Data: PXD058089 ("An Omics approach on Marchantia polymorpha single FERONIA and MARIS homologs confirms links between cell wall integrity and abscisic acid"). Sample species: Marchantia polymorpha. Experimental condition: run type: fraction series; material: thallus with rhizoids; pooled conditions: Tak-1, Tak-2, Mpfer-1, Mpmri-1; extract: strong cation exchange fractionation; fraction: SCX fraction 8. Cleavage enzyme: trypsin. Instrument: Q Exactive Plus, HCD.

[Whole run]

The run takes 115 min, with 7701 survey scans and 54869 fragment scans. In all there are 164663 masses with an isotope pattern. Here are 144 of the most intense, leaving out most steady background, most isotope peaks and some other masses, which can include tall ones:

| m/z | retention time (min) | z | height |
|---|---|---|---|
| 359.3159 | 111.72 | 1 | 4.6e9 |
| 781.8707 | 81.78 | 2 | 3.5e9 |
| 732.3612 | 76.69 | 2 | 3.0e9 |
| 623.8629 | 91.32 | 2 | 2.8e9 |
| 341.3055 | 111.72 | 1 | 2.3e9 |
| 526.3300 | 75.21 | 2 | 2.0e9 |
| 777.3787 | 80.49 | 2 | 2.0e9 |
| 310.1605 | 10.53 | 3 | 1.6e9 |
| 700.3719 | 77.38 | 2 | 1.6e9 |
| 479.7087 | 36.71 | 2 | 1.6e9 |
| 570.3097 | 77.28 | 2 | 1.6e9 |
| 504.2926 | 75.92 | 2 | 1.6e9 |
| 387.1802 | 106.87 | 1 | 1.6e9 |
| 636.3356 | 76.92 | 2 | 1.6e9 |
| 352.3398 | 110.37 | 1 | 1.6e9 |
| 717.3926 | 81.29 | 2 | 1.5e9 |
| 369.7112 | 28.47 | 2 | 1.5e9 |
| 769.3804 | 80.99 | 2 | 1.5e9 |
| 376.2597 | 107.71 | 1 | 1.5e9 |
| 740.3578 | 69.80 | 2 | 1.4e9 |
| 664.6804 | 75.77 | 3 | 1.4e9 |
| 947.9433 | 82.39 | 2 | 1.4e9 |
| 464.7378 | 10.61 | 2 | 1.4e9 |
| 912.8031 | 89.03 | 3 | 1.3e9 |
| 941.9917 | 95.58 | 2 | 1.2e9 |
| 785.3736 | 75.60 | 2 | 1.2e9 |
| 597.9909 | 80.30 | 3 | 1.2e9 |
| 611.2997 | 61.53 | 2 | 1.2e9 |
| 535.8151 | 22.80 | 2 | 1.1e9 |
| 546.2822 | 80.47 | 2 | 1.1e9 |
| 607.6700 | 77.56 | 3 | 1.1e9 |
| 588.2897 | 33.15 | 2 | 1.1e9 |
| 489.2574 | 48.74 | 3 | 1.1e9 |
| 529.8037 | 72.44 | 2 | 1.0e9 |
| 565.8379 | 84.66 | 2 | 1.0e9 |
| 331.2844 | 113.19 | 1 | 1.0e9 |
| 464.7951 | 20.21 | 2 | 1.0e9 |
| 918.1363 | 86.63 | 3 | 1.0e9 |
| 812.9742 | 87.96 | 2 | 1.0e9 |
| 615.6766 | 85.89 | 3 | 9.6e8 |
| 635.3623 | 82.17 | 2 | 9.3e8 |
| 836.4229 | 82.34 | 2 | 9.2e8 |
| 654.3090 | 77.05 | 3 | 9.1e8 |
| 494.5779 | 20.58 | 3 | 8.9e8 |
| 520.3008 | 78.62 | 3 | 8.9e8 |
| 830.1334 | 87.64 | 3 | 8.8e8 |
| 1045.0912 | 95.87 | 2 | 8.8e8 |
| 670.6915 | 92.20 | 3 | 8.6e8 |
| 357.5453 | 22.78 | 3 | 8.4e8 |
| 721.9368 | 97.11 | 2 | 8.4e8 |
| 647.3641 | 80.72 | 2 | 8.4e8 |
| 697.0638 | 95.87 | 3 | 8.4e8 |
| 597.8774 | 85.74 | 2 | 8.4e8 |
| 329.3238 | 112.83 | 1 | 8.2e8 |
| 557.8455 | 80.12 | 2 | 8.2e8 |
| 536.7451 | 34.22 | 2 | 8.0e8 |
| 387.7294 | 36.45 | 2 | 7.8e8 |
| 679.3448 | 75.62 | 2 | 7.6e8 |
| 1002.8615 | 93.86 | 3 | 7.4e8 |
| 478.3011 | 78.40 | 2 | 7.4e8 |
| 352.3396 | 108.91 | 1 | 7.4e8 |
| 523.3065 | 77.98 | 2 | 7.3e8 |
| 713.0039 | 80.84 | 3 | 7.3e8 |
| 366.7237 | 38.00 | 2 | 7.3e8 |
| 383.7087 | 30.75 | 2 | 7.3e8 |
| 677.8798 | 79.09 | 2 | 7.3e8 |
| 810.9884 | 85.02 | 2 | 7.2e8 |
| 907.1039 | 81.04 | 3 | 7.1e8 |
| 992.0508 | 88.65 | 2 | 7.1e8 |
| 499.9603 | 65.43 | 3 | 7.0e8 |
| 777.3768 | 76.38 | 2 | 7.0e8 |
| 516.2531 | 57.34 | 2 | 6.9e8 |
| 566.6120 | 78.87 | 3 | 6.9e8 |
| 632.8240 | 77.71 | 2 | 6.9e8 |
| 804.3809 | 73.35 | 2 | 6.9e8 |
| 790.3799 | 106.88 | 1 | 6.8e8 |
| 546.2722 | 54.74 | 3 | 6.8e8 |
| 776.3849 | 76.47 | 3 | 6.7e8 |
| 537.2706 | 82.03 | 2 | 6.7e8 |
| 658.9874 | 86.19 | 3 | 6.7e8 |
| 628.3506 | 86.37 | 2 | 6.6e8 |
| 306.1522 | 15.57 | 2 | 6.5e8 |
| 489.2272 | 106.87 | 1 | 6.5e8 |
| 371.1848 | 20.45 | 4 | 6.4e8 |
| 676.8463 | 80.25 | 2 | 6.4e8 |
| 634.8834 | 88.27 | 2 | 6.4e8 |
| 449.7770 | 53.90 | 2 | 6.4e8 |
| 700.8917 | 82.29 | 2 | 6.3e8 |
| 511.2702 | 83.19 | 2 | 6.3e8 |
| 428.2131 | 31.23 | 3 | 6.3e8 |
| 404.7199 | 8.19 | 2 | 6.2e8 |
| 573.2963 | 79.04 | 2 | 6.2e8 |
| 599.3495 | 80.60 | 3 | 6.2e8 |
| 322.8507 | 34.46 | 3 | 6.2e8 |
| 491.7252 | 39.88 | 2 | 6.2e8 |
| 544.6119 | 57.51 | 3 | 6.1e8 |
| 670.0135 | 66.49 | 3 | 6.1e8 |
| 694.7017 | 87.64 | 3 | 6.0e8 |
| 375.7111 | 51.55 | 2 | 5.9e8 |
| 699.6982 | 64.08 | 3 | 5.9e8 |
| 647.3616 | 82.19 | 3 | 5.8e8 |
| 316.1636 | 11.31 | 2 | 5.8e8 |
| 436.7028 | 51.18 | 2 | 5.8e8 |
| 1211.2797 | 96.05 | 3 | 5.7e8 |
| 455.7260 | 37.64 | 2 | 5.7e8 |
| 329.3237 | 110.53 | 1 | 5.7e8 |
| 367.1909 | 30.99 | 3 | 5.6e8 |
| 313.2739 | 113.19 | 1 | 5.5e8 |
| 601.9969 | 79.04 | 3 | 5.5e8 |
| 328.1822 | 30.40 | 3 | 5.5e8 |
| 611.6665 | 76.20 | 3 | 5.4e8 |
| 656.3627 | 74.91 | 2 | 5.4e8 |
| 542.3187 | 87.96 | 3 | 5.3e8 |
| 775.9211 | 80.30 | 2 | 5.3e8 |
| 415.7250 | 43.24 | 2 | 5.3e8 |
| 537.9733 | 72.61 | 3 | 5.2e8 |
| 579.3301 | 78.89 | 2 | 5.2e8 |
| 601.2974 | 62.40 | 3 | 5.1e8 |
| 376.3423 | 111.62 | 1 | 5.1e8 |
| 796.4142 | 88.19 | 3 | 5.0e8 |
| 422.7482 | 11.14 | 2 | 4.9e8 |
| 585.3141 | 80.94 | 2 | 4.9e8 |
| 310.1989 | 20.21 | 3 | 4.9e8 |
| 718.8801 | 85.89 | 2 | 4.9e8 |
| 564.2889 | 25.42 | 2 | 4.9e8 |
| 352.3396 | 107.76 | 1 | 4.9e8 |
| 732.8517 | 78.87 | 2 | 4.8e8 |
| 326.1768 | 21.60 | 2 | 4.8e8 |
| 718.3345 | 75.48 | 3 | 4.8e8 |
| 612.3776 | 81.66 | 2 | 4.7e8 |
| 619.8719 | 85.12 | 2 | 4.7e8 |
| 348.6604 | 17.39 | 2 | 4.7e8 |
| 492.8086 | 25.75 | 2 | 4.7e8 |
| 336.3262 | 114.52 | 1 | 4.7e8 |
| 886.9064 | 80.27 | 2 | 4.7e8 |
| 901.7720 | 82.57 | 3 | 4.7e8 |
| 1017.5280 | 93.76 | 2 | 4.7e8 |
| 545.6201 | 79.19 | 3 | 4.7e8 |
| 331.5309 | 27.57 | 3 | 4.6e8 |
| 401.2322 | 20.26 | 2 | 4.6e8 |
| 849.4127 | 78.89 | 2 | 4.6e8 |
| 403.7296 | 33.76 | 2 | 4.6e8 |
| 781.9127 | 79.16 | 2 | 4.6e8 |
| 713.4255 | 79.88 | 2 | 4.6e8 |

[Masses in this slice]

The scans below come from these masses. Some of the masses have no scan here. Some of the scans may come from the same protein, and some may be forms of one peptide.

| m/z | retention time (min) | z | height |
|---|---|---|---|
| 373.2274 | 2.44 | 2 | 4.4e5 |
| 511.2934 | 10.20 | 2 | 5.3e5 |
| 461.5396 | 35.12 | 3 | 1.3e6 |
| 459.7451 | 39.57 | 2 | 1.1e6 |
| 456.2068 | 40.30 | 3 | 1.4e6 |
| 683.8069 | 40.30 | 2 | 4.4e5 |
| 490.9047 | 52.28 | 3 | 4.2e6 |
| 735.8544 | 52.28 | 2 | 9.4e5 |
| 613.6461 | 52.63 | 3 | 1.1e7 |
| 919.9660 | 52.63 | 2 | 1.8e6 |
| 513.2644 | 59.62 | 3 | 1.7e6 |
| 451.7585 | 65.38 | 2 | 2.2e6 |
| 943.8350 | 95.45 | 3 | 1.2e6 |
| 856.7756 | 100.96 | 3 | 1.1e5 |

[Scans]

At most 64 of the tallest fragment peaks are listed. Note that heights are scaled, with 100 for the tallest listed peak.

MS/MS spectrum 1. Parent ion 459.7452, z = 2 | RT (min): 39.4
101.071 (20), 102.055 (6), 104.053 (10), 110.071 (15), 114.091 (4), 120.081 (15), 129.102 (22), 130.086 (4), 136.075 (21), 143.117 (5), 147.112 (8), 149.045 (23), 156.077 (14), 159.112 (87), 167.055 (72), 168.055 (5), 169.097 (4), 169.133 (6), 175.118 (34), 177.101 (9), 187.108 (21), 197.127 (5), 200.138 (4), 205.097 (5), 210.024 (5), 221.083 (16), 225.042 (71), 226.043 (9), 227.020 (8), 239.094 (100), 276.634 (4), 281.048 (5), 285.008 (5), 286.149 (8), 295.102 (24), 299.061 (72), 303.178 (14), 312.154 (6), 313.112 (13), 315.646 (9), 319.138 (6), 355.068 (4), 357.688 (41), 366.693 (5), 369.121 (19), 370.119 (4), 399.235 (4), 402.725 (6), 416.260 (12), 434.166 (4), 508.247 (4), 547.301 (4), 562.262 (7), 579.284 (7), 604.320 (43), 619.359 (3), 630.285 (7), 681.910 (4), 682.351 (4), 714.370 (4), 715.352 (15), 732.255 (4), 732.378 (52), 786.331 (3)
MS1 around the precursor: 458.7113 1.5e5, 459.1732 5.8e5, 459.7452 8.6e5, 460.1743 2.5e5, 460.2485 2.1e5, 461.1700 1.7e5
Proposed sequence: SVQGMLQR
Estimated confidence: 0.99
Lower-ranked matches: none in contention
Source protein: Exocyst complex component SEC5 (Mp_4g01630, A0AAF6B586)
Labelled peaks: immonium Q = 101.071 | immonium M = 104.053 | a2 = 159.112 | b2-H2O = 169.097 | y1 = 175.118 | b2 = 187.108 | y2-NH3 = 286.149 | y2 = 303.178 | y6(2+) = 366.693 | y3-NH3 = 399.235 | y3 = 416.260 | y4 = 547.301 | y5 = 604.320 | y6-NH3 = 715.352 | y6 = 732.378

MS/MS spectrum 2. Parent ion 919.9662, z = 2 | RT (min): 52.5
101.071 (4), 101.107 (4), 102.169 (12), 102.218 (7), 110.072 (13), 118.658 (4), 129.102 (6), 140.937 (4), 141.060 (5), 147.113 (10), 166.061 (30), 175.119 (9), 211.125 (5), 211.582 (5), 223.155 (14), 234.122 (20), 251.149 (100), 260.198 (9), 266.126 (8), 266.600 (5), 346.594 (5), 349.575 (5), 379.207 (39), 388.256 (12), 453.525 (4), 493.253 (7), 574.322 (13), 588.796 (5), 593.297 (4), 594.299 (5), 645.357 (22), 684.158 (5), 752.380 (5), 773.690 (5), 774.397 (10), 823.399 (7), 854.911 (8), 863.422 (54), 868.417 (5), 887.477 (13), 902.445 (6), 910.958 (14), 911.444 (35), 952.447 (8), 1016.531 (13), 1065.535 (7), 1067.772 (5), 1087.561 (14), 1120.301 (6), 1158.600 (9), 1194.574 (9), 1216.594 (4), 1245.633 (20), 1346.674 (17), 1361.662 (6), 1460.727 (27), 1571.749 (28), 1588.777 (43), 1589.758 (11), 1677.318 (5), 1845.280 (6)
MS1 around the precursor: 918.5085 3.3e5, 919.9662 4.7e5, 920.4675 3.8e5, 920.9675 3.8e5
Proposed sequence: IHQNTSAAELEAGEGALK
Estimated confidence: 0.99
Lower-ranked matches: none in contention
Source protein: Exocyst complex component SEC5 (Mp_4g01630, A0AAF6B586)
Labelled peaks: immonium Q = 101.071 | immonium K = 101.107 | immonium H = 110.072 | y1-H2O = 129.102 | y1 = 147.113 | a2 = 223.155 | b2 = 251.149 | y2 = 260.198 | internal HQ = 266.126 | b3 = 379.207 | y4 = 388.256 | b4 = 493.253 | y6 = 574.322 | b11-H2O(2+) = 588.796 | b5 = 594.299 | y7 = 645.357 | b7 = 752.380 | y8 = 774.397 | b8 = 823.399 | y17-NH3(2+) = 854.911 | y17(2+) = 863.422 | y9 = 887.477 | prec-H2O(2+) = 910.958 | prec-NH3(2+) = 911.444 | b9 = 952.447 | y10 = 1016.531 | b10 = 1065.535 | y11 = 1087.561 | y12 = 1158.600 | b11 = 1194.574 | y13 = 1245.633 | y14 = 1346.674 | y15 = 1460.727 | y16-NH3 = 1571.749 | y16 = 1588.777

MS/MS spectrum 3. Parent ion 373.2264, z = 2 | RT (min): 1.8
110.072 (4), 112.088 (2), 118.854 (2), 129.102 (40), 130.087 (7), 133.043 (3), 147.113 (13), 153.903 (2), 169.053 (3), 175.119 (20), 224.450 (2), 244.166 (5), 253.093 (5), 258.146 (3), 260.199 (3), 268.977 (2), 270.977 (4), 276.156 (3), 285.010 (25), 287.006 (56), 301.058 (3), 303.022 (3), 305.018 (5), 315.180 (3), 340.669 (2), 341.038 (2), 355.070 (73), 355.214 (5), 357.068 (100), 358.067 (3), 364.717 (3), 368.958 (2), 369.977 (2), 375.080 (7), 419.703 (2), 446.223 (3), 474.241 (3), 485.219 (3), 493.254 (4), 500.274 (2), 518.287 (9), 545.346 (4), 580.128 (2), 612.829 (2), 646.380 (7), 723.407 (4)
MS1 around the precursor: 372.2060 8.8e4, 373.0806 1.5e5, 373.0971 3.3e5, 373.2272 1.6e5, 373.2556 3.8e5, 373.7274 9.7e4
Proposed sequence: not identified

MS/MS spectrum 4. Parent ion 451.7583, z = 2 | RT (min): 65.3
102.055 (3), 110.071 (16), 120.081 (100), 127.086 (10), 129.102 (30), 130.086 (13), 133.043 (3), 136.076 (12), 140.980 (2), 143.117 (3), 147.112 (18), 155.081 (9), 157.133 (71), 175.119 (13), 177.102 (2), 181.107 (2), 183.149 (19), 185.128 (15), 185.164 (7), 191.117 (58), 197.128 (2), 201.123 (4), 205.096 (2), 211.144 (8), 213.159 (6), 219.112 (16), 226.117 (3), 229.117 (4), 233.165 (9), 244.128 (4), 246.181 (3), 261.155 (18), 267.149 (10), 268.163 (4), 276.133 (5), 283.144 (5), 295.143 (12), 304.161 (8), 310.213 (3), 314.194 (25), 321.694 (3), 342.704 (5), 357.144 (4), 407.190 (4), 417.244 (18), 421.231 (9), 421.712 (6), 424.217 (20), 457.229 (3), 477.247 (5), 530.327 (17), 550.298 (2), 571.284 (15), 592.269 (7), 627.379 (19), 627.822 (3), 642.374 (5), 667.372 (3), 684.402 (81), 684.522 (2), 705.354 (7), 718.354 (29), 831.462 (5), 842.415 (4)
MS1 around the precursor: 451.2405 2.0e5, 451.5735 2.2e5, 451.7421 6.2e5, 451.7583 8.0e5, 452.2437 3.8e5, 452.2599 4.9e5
Proposed sequence: AFGPLLER
Estimated confidence: 0.99
Lower-ranked matches: none in contention
Source protein: Exocyst complex component SEC5 (Mp_4g01630, A0AAF6B586)
Labelled peaks: immonium E = 102.055 | immonium F = 120.081 | internal GP-CO = 127.086 | internal GP = 155.081 | y1 = 175.119 | internal FG-CO = 177.102 | internal PL-CO = 183.149 | a2 = 191.117 | internal FG = 205.096 | internal PL = 211.144 | b2 = 219.112 | internal GPL = 268.163 | b3 = 276.133 | y2 = 304.161 | y5(2+) = 314.194 | y6(2+) = 342.704 | y3 = 417.244 | y4 = 530.327 | y5 = 627.379 | y6-NH3 = 667.372 | y6 = 684.402 | y7 = 831.462

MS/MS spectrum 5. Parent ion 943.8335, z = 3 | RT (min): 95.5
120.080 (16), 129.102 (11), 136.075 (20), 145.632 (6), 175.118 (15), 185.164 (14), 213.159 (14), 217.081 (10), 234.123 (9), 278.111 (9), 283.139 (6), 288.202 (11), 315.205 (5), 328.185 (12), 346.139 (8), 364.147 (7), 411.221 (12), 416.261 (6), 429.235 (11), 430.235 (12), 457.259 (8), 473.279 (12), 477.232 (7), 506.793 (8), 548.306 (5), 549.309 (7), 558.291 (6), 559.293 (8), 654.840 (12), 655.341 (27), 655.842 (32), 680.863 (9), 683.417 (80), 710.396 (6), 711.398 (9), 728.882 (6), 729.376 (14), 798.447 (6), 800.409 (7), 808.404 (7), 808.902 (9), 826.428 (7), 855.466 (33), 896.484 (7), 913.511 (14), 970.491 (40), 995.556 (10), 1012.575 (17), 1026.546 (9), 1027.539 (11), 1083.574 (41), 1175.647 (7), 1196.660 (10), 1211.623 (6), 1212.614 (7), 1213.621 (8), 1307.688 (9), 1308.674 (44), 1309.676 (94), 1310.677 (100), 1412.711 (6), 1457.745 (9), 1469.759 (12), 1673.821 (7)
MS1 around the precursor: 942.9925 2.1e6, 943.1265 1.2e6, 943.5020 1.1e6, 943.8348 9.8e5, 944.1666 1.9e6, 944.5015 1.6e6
Proposed sequence: QAFKPDLIVYNAGTDILDGDPLGQLR
Estimated confidence: 0.99
Lower-ranked matches: none in contention
Source protein: histone deacetylase (Mp_3g02110, A0AAF6AWI5)
Labelled peaks: immonium F = 120.080 | immonium Y = 136.075 | y1 = 175.118 | internal IV-CO = 185.164 | internal IV = 213.159 | internal TD = 217.081 | internal YN = 278.111 | y2 = 288.202 | y3 = 416.261 | b8(2+) = 457.259 | y4 = 473.279 | y9-NH3(2+) = 477.232 | b9(2+) = 506.793 | b12(2+) = 680.863 | y6 = 683.417 | y7 = 798.447 | b15-H2O(2+) = 808.404 | b15-NH3(2+) = 808.902 | y8 = 855.466 | b8-NH3 = 896.484 | b8 = 913.511 | y9 = 970.491 | b9-NH3 = 995.556 | b9 = 1012.575 | y10 = 1083.574 | b10 = 1175.647 | y11 = 1196.660 | y14 = 1469.759

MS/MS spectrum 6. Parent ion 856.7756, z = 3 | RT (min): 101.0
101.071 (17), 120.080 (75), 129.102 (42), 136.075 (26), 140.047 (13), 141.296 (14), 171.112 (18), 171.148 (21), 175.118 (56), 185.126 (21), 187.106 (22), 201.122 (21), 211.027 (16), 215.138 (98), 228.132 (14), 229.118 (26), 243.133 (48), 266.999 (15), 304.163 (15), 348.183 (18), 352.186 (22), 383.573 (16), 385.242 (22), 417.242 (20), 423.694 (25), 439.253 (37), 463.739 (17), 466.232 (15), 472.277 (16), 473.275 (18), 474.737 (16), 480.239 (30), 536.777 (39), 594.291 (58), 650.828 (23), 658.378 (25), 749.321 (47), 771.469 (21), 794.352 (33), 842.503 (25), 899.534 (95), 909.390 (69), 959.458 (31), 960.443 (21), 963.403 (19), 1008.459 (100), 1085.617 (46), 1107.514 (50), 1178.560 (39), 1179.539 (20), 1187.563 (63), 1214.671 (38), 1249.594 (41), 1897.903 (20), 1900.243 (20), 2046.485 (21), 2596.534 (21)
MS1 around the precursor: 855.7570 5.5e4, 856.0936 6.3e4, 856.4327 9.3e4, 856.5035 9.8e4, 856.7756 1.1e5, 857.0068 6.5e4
Proposed sequence: no confident match

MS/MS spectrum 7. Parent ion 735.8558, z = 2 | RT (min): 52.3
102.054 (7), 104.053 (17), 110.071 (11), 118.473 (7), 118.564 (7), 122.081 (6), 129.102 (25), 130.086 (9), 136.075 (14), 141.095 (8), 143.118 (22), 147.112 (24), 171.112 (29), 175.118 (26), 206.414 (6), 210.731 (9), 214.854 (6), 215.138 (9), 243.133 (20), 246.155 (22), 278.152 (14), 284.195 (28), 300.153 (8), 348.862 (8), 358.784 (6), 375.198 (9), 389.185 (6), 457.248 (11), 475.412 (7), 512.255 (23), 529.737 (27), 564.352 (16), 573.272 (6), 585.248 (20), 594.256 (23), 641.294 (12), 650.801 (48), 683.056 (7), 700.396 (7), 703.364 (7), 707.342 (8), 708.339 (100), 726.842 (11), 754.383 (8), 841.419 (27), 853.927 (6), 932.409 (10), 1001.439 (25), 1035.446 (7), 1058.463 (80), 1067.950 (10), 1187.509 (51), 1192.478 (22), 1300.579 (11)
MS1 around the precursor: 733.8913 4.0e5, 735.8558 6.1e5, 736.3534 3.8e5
Proposed sequence: GLLEGC(cam)SLEHEAR
Estimated confidence: 0.99
Lower-ranked matches: none in contention
Source protein: Exocyst complex component SEC5 (Mp_4g01630, A0AAF6B586)
Labelled peaks: immonium E = 102.054 | immonium H = 110.071 | a2 = 143.118 | b2 = 171.112 | y1 = 175.118 | internal LE-CO = 215.138 | internal LE = 243.133 | y2 = 246.155 | b3 = 284.195 | internal LEG = 300.153 | y3 = 375.198 | y4 = 512.255 | y9(2+) = 529.737 | y10-H2O(2+) = 585.248 | y10(2+) = 594.256 | y5 = 641.294 | y11(2+) = 650.801 | y12(2+) = 707.342 | prec-H2O(2+) = 726.842 | y6 = 754.383 | y7 = 841.419 | y8 = 1001.439 | y9 = 1058.463 | y10 = 1187.509 | y11 = 1300.579

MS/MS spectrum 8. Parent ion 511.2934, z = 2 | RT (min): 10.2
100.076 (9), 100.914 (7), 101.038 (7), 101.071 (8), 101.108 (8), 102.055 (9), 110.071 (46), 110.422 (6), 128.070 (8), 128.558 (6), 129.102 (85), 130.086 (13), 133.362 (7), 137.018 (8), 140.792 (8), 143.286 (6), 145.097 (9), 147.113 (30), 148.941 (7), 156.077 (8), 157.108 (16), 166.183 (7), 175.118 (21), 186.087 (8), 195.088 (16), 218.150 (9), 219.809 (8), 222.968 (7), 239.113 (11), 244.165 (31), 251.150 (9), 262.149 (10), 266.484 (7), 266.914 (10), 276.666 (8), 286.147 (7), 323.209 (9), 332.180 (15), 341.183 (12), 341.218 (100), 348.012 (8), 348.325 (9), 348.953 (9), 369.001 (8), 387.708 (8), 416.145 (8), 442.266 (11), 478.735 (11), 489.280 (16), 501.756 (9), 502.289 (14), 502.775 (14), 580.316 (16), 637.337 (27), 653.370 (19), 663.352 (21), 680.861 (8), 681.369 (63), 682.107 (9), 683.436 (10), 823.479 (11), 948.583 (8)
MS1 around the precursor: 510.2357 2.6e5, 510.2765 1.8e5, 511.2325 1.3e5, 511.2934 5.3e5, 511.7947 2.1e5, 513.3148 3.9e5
Proposed sequence: RTPPQTPPK
Estimated confidence: 0.98
Lower-ranked matches: none in contention
Source protein: Exocyst complex component SEC5 (Mp_4g01630, A0AAF6B586)
Labelled peaks: immonium Q = 101.071 | immonium K = 101.108 | y1-H2O = 129.102 | y1-NH3 = 130.086 | y1 = 147.113 | y2 = 244.165 | y3-H2O = 323.209 | b6-H2O(2+) = 332.180 | b6(2+) = 341.183 | y3 = 341.218 | y4 = 442.266 | prec-H2O(2+) = 502.289 | prec-NH3(2+) = 502.775 | b5 = 580.316 | a6 = 653.370 | b6-H2O = 663.352 | b6 = 681.369

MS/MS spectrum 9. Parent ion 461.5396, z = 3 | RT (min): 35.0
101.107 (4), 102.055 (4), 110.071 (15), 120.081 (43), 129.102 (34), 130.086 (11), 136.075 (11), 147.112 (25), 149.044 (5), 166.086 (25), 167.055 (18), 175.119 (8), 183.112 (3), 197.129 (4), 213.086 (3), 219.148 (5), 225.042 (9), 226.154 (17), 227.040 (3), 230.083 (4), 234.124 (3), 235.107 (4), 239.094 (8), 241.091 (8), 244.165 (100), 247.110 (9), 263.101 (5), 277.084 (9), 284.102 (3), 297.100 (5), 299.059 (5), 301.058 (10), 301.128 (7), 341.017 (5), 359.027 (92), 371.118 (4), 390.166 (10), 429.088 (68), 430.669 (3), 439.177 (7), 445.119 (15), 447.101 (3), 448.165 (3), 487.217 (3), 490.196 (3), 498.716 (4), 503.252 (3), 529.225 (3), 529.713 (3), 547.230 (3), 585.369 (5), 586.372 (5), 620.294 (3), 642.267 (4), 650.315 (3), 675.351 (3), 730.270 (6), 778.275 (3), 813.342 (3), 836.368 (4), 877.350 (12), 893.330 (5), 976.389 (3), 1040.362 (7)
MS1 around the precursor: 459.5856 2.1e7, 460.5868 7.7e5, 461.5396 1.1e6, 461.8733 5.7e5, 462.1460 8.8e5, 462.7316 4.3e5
Proposed sequence: VM(ox)YHSENFDPK
Estimated confidence: 0.99
Lower-ranked matches: none in contention
Source protein: Exocyst complex component SEC5 (Mp_4g01630, A0AAF6B586)
Labelled peaks: immonium K = 101.107 | immonium E = 102.055 | immonium H = 110.071 | immonium F = 120.081 | y1-H2O = 129.102 | y1-NH3 = 130.086 | immonium Y = 136.075 | y1 = 147.112 | b2-CH4SO = 183.112 | y2-H2O = 226.154 | y2 = 244.165 | b2 = 247.110 | b7-NH3(2+) = 430.669 | b7(2+) = 439.177 | internal M(ox)YH = 448.165 | y8(2+) = 487.217 | b4-H2O = 529.225 | b4 = 547.230 | y5 = 620.294 | y10(2+) = 642.267 | b7-CH4SO = 813.342 | y7 = 836.368 | b7 = 877.350

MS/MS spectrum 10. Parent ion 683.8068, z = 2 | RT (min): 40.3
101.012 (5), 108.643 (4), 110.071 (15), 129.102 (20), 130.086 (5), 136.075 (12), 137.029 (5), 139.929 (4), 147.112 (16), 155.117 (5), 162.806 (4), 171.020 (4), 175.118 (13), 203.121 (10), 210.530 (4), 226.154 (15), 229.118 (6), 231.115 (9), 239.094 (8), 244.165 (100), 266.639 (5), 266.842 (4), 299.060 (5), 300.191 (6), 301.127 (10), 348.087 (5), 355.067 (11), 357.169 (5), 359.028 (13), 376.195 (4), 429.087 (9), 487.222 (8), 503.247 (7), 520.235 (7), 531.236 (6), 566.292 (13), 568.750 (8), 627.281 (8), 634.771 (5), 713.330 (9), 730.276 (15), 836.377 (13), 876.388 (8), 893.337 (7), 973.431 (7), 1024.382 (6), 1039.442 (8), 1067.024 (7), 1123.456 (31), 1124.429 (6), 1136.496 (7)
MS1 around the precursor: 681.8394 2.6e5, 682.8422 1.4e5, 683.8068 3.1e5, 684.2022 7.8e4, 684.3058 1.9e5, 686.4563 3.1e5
Against scan 9, the neutral mass is about 16.00 Da lighter. Recurring here: that scan's y1, y2, y7 and y8(2+). Moved by the same mass: scan 9's b2 to 231.115, b4 to 531.236.
Proposed sequence: VMYHSENFDPK
Estimated confidence: 0.99
Lower-ranked matches: none in contention
Source protein: Exocyst complex component SEC5 (Mp_4g01630, A0AAF6B586)
Labelled peaks: immonium H = 110.071 | y1-H2O = 129.102 | y1-NH3 = 130.086 | immonium Y = 136.075 | y1 = 147.112 | a2 = 203.121 | y2-H2O = 226.154 | b2 = 231.115 | y2 = 244.165 | internal YH = 301.127 | y8(2+) = 487.222 | b4 = 531.236 | y9(2+) = 568.750 | y7 = 836.377 | y8 = 973.431 | b9 = 1123.456 | y9 = 1136.496

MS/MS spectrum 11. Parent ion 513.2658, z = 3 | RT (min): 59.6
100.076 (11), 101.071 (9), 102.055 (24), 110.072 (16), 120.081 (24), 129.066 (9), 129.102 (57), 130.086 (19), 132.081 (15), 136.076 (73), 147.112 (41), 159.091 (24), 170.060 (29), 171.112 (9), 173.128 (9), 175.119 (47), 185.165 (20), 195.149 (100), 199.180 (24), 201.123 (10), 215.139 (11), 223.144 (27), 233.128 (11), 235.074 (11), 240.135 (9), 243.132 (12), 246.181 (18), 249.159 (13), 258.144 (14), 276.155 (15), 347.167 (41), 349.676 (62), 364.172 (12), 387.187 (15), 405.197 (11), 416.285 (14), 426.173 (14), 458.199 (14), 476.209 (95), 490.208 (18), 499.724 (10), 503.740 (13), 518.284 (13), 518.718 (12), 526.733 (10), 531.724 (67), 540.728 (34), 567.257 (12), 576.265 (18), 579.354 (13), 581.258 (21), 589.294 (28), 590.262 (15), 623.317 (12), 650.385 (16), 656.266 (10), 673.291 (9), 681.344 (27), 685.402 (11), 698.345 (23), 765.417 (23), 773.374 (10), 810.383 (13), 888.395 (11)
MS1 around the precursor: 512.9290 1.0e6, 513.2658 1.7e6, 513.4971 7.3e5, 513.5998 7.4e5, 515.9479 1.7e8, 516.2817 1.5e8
Proposed sequence: none found

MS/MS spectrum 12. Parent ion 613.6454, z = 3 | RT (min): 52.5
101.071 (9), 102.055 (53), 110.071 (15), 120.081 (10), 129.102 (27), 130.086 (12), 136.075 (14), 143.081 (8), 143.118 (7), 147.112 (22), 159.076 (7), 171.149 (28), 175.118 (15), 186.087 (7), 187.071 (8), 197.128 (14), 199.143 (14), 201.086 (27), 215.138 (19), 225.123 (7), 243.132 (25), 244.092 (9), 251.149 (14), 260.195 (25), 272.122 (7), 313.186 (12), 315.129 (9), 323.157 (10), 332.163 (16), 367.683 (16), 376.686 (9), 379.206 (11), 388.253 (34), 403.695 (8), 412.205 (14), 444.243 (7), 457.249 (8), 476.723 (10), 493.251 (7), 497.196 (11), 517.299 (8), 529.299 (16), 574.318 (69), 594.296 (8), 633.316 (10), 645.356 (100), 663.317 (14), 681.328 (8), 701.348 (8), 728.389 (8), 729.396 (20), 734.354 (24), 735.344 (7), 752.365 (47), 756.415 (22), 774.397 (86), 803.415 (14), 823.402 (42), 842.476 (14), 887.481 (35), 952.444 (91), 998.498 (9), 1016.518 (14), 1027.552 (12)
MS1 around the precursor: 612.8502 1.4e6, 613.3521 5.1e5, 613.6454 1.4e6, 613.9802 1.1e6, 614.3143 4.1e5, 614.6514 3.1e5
The same neutral mass as scan 2, at another charge and at about the same time. Recurring here: scan 2's y1, y2, y4, y6, y7, y8, y9 and y10.
Proposed sequence: IHQNTSAAELEAGEGALK
Estimated confidence: 0.99
Lower-ranked matches: none in contention
Source protein: Exocyst complex component SEC5 (Mp_4g01630, A0AAF6B586)
Labelled peaks: immonium Q = 101.071 | immonium E = 102.055 | immonium H = 110.071 | y1-H2O = 129.102 | y1-NH3 = 130.086 | internal AA = 143.081 | y1 = 147.112 | internal SA = 159.076 | internal GE = 187.071 | internal AE = 201.086 | internal EL-CO = 215.138 | internal EL-H2O = 225.123 | internal EL = 243.132 | internal GEG = 244.092 | b2 = 251.149 | y2 = 260.195 | internal AAE = 272.122 | internal AGEG = 315.129 | b6-H2O(2+) = 332.163 | b7-H2O(2+) = 367.683 | b7(2+) = 376.686 | b3 = 379.206 | y4 = 388.253 | b8-NH3(2+) = 403.695 | b8(2+) = 412.205 | y9(2+) = 444.243 | b9(2+) = 476.723 | b4 = 493.251 | y5 = 517.299 | y6 = 574.318 | b5 = 594.296 | y7 = 645.356 | b6-H2O = 663.317 | b6 = 681.328 | b7-H2O = 734.354 | b7-NH3 = 735.344 | b7 = 752.365 | y8 = 774.397 | b8 = 823.402 | y9 = 887.481 | b9 = 952.444 | y10 = 1016.518

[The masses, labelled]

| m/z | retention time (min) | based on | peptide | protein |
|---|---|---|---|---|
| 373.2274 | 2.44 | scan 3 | unassigned | - |
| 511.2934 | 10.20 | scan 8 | RTPPQTPPK | Exocyst complex component SEC5 (A0AAF6B586) |
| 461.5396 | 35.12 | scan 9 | VM(ox)YHSENFDPK | Exocyst complex component SEC5 (A0AAF6B586) |
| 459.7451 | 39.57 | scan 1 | SVQGMLQR | Exocyst complex component SEC5 (A0AAF6B586) |
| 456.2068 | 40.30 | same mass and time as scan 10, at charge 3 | VMYHSENFDPK | Exocyst complex component SEC5 (A0AAF6B586) |
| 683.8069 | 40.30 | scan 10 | VMYHSENFDPK | Exocyst complex component SEC5 (A0AAF6B586) |
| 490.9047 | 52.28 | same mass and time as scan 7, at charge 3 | GLLEGC(cam)SLEHEAR | Exocyst complex component SEC5 (A0AAF6B586) |
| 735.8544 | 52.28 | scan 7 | GLLEGC(cam)SLEHEAR | Exocyst complex component SEC5 (A0AAF6B586) |
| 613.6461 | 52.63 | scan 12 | IHQNTSAAELEAGEGALK | Exocyst complex component SEC5 (A0AAF6B586) |
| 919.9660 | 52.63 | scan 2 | IHQNTSAAELEAGEGALK | Exocyst complex component SEC5 (A0AAF6B586) |
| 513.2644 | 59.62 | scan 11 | unassigned | - |
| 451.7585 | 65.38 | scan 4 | AFGPLLER | Exocyst complex component SEC5 (A0AAF6B586) |
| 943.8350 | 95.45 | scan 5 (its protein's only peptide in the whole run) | QAFKPDLIVYNAGTDILDGDPLGQLR | histone deacetylase (A0AAF6AWI5) (rests on one peptide) |
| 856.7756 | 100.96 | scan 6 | unassigned | - |

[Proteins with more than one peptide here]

- Scans 1, 2, 4, 7, 8, 9, 10 and 12: 6 peptides of Exocyst complex component SEC5 (Mp_4g01630, A0AAF6B586). These scans cover residues 47-55, 222-232, 238-255, 319-326, 335-342 and 446-458 of its 1178 residues.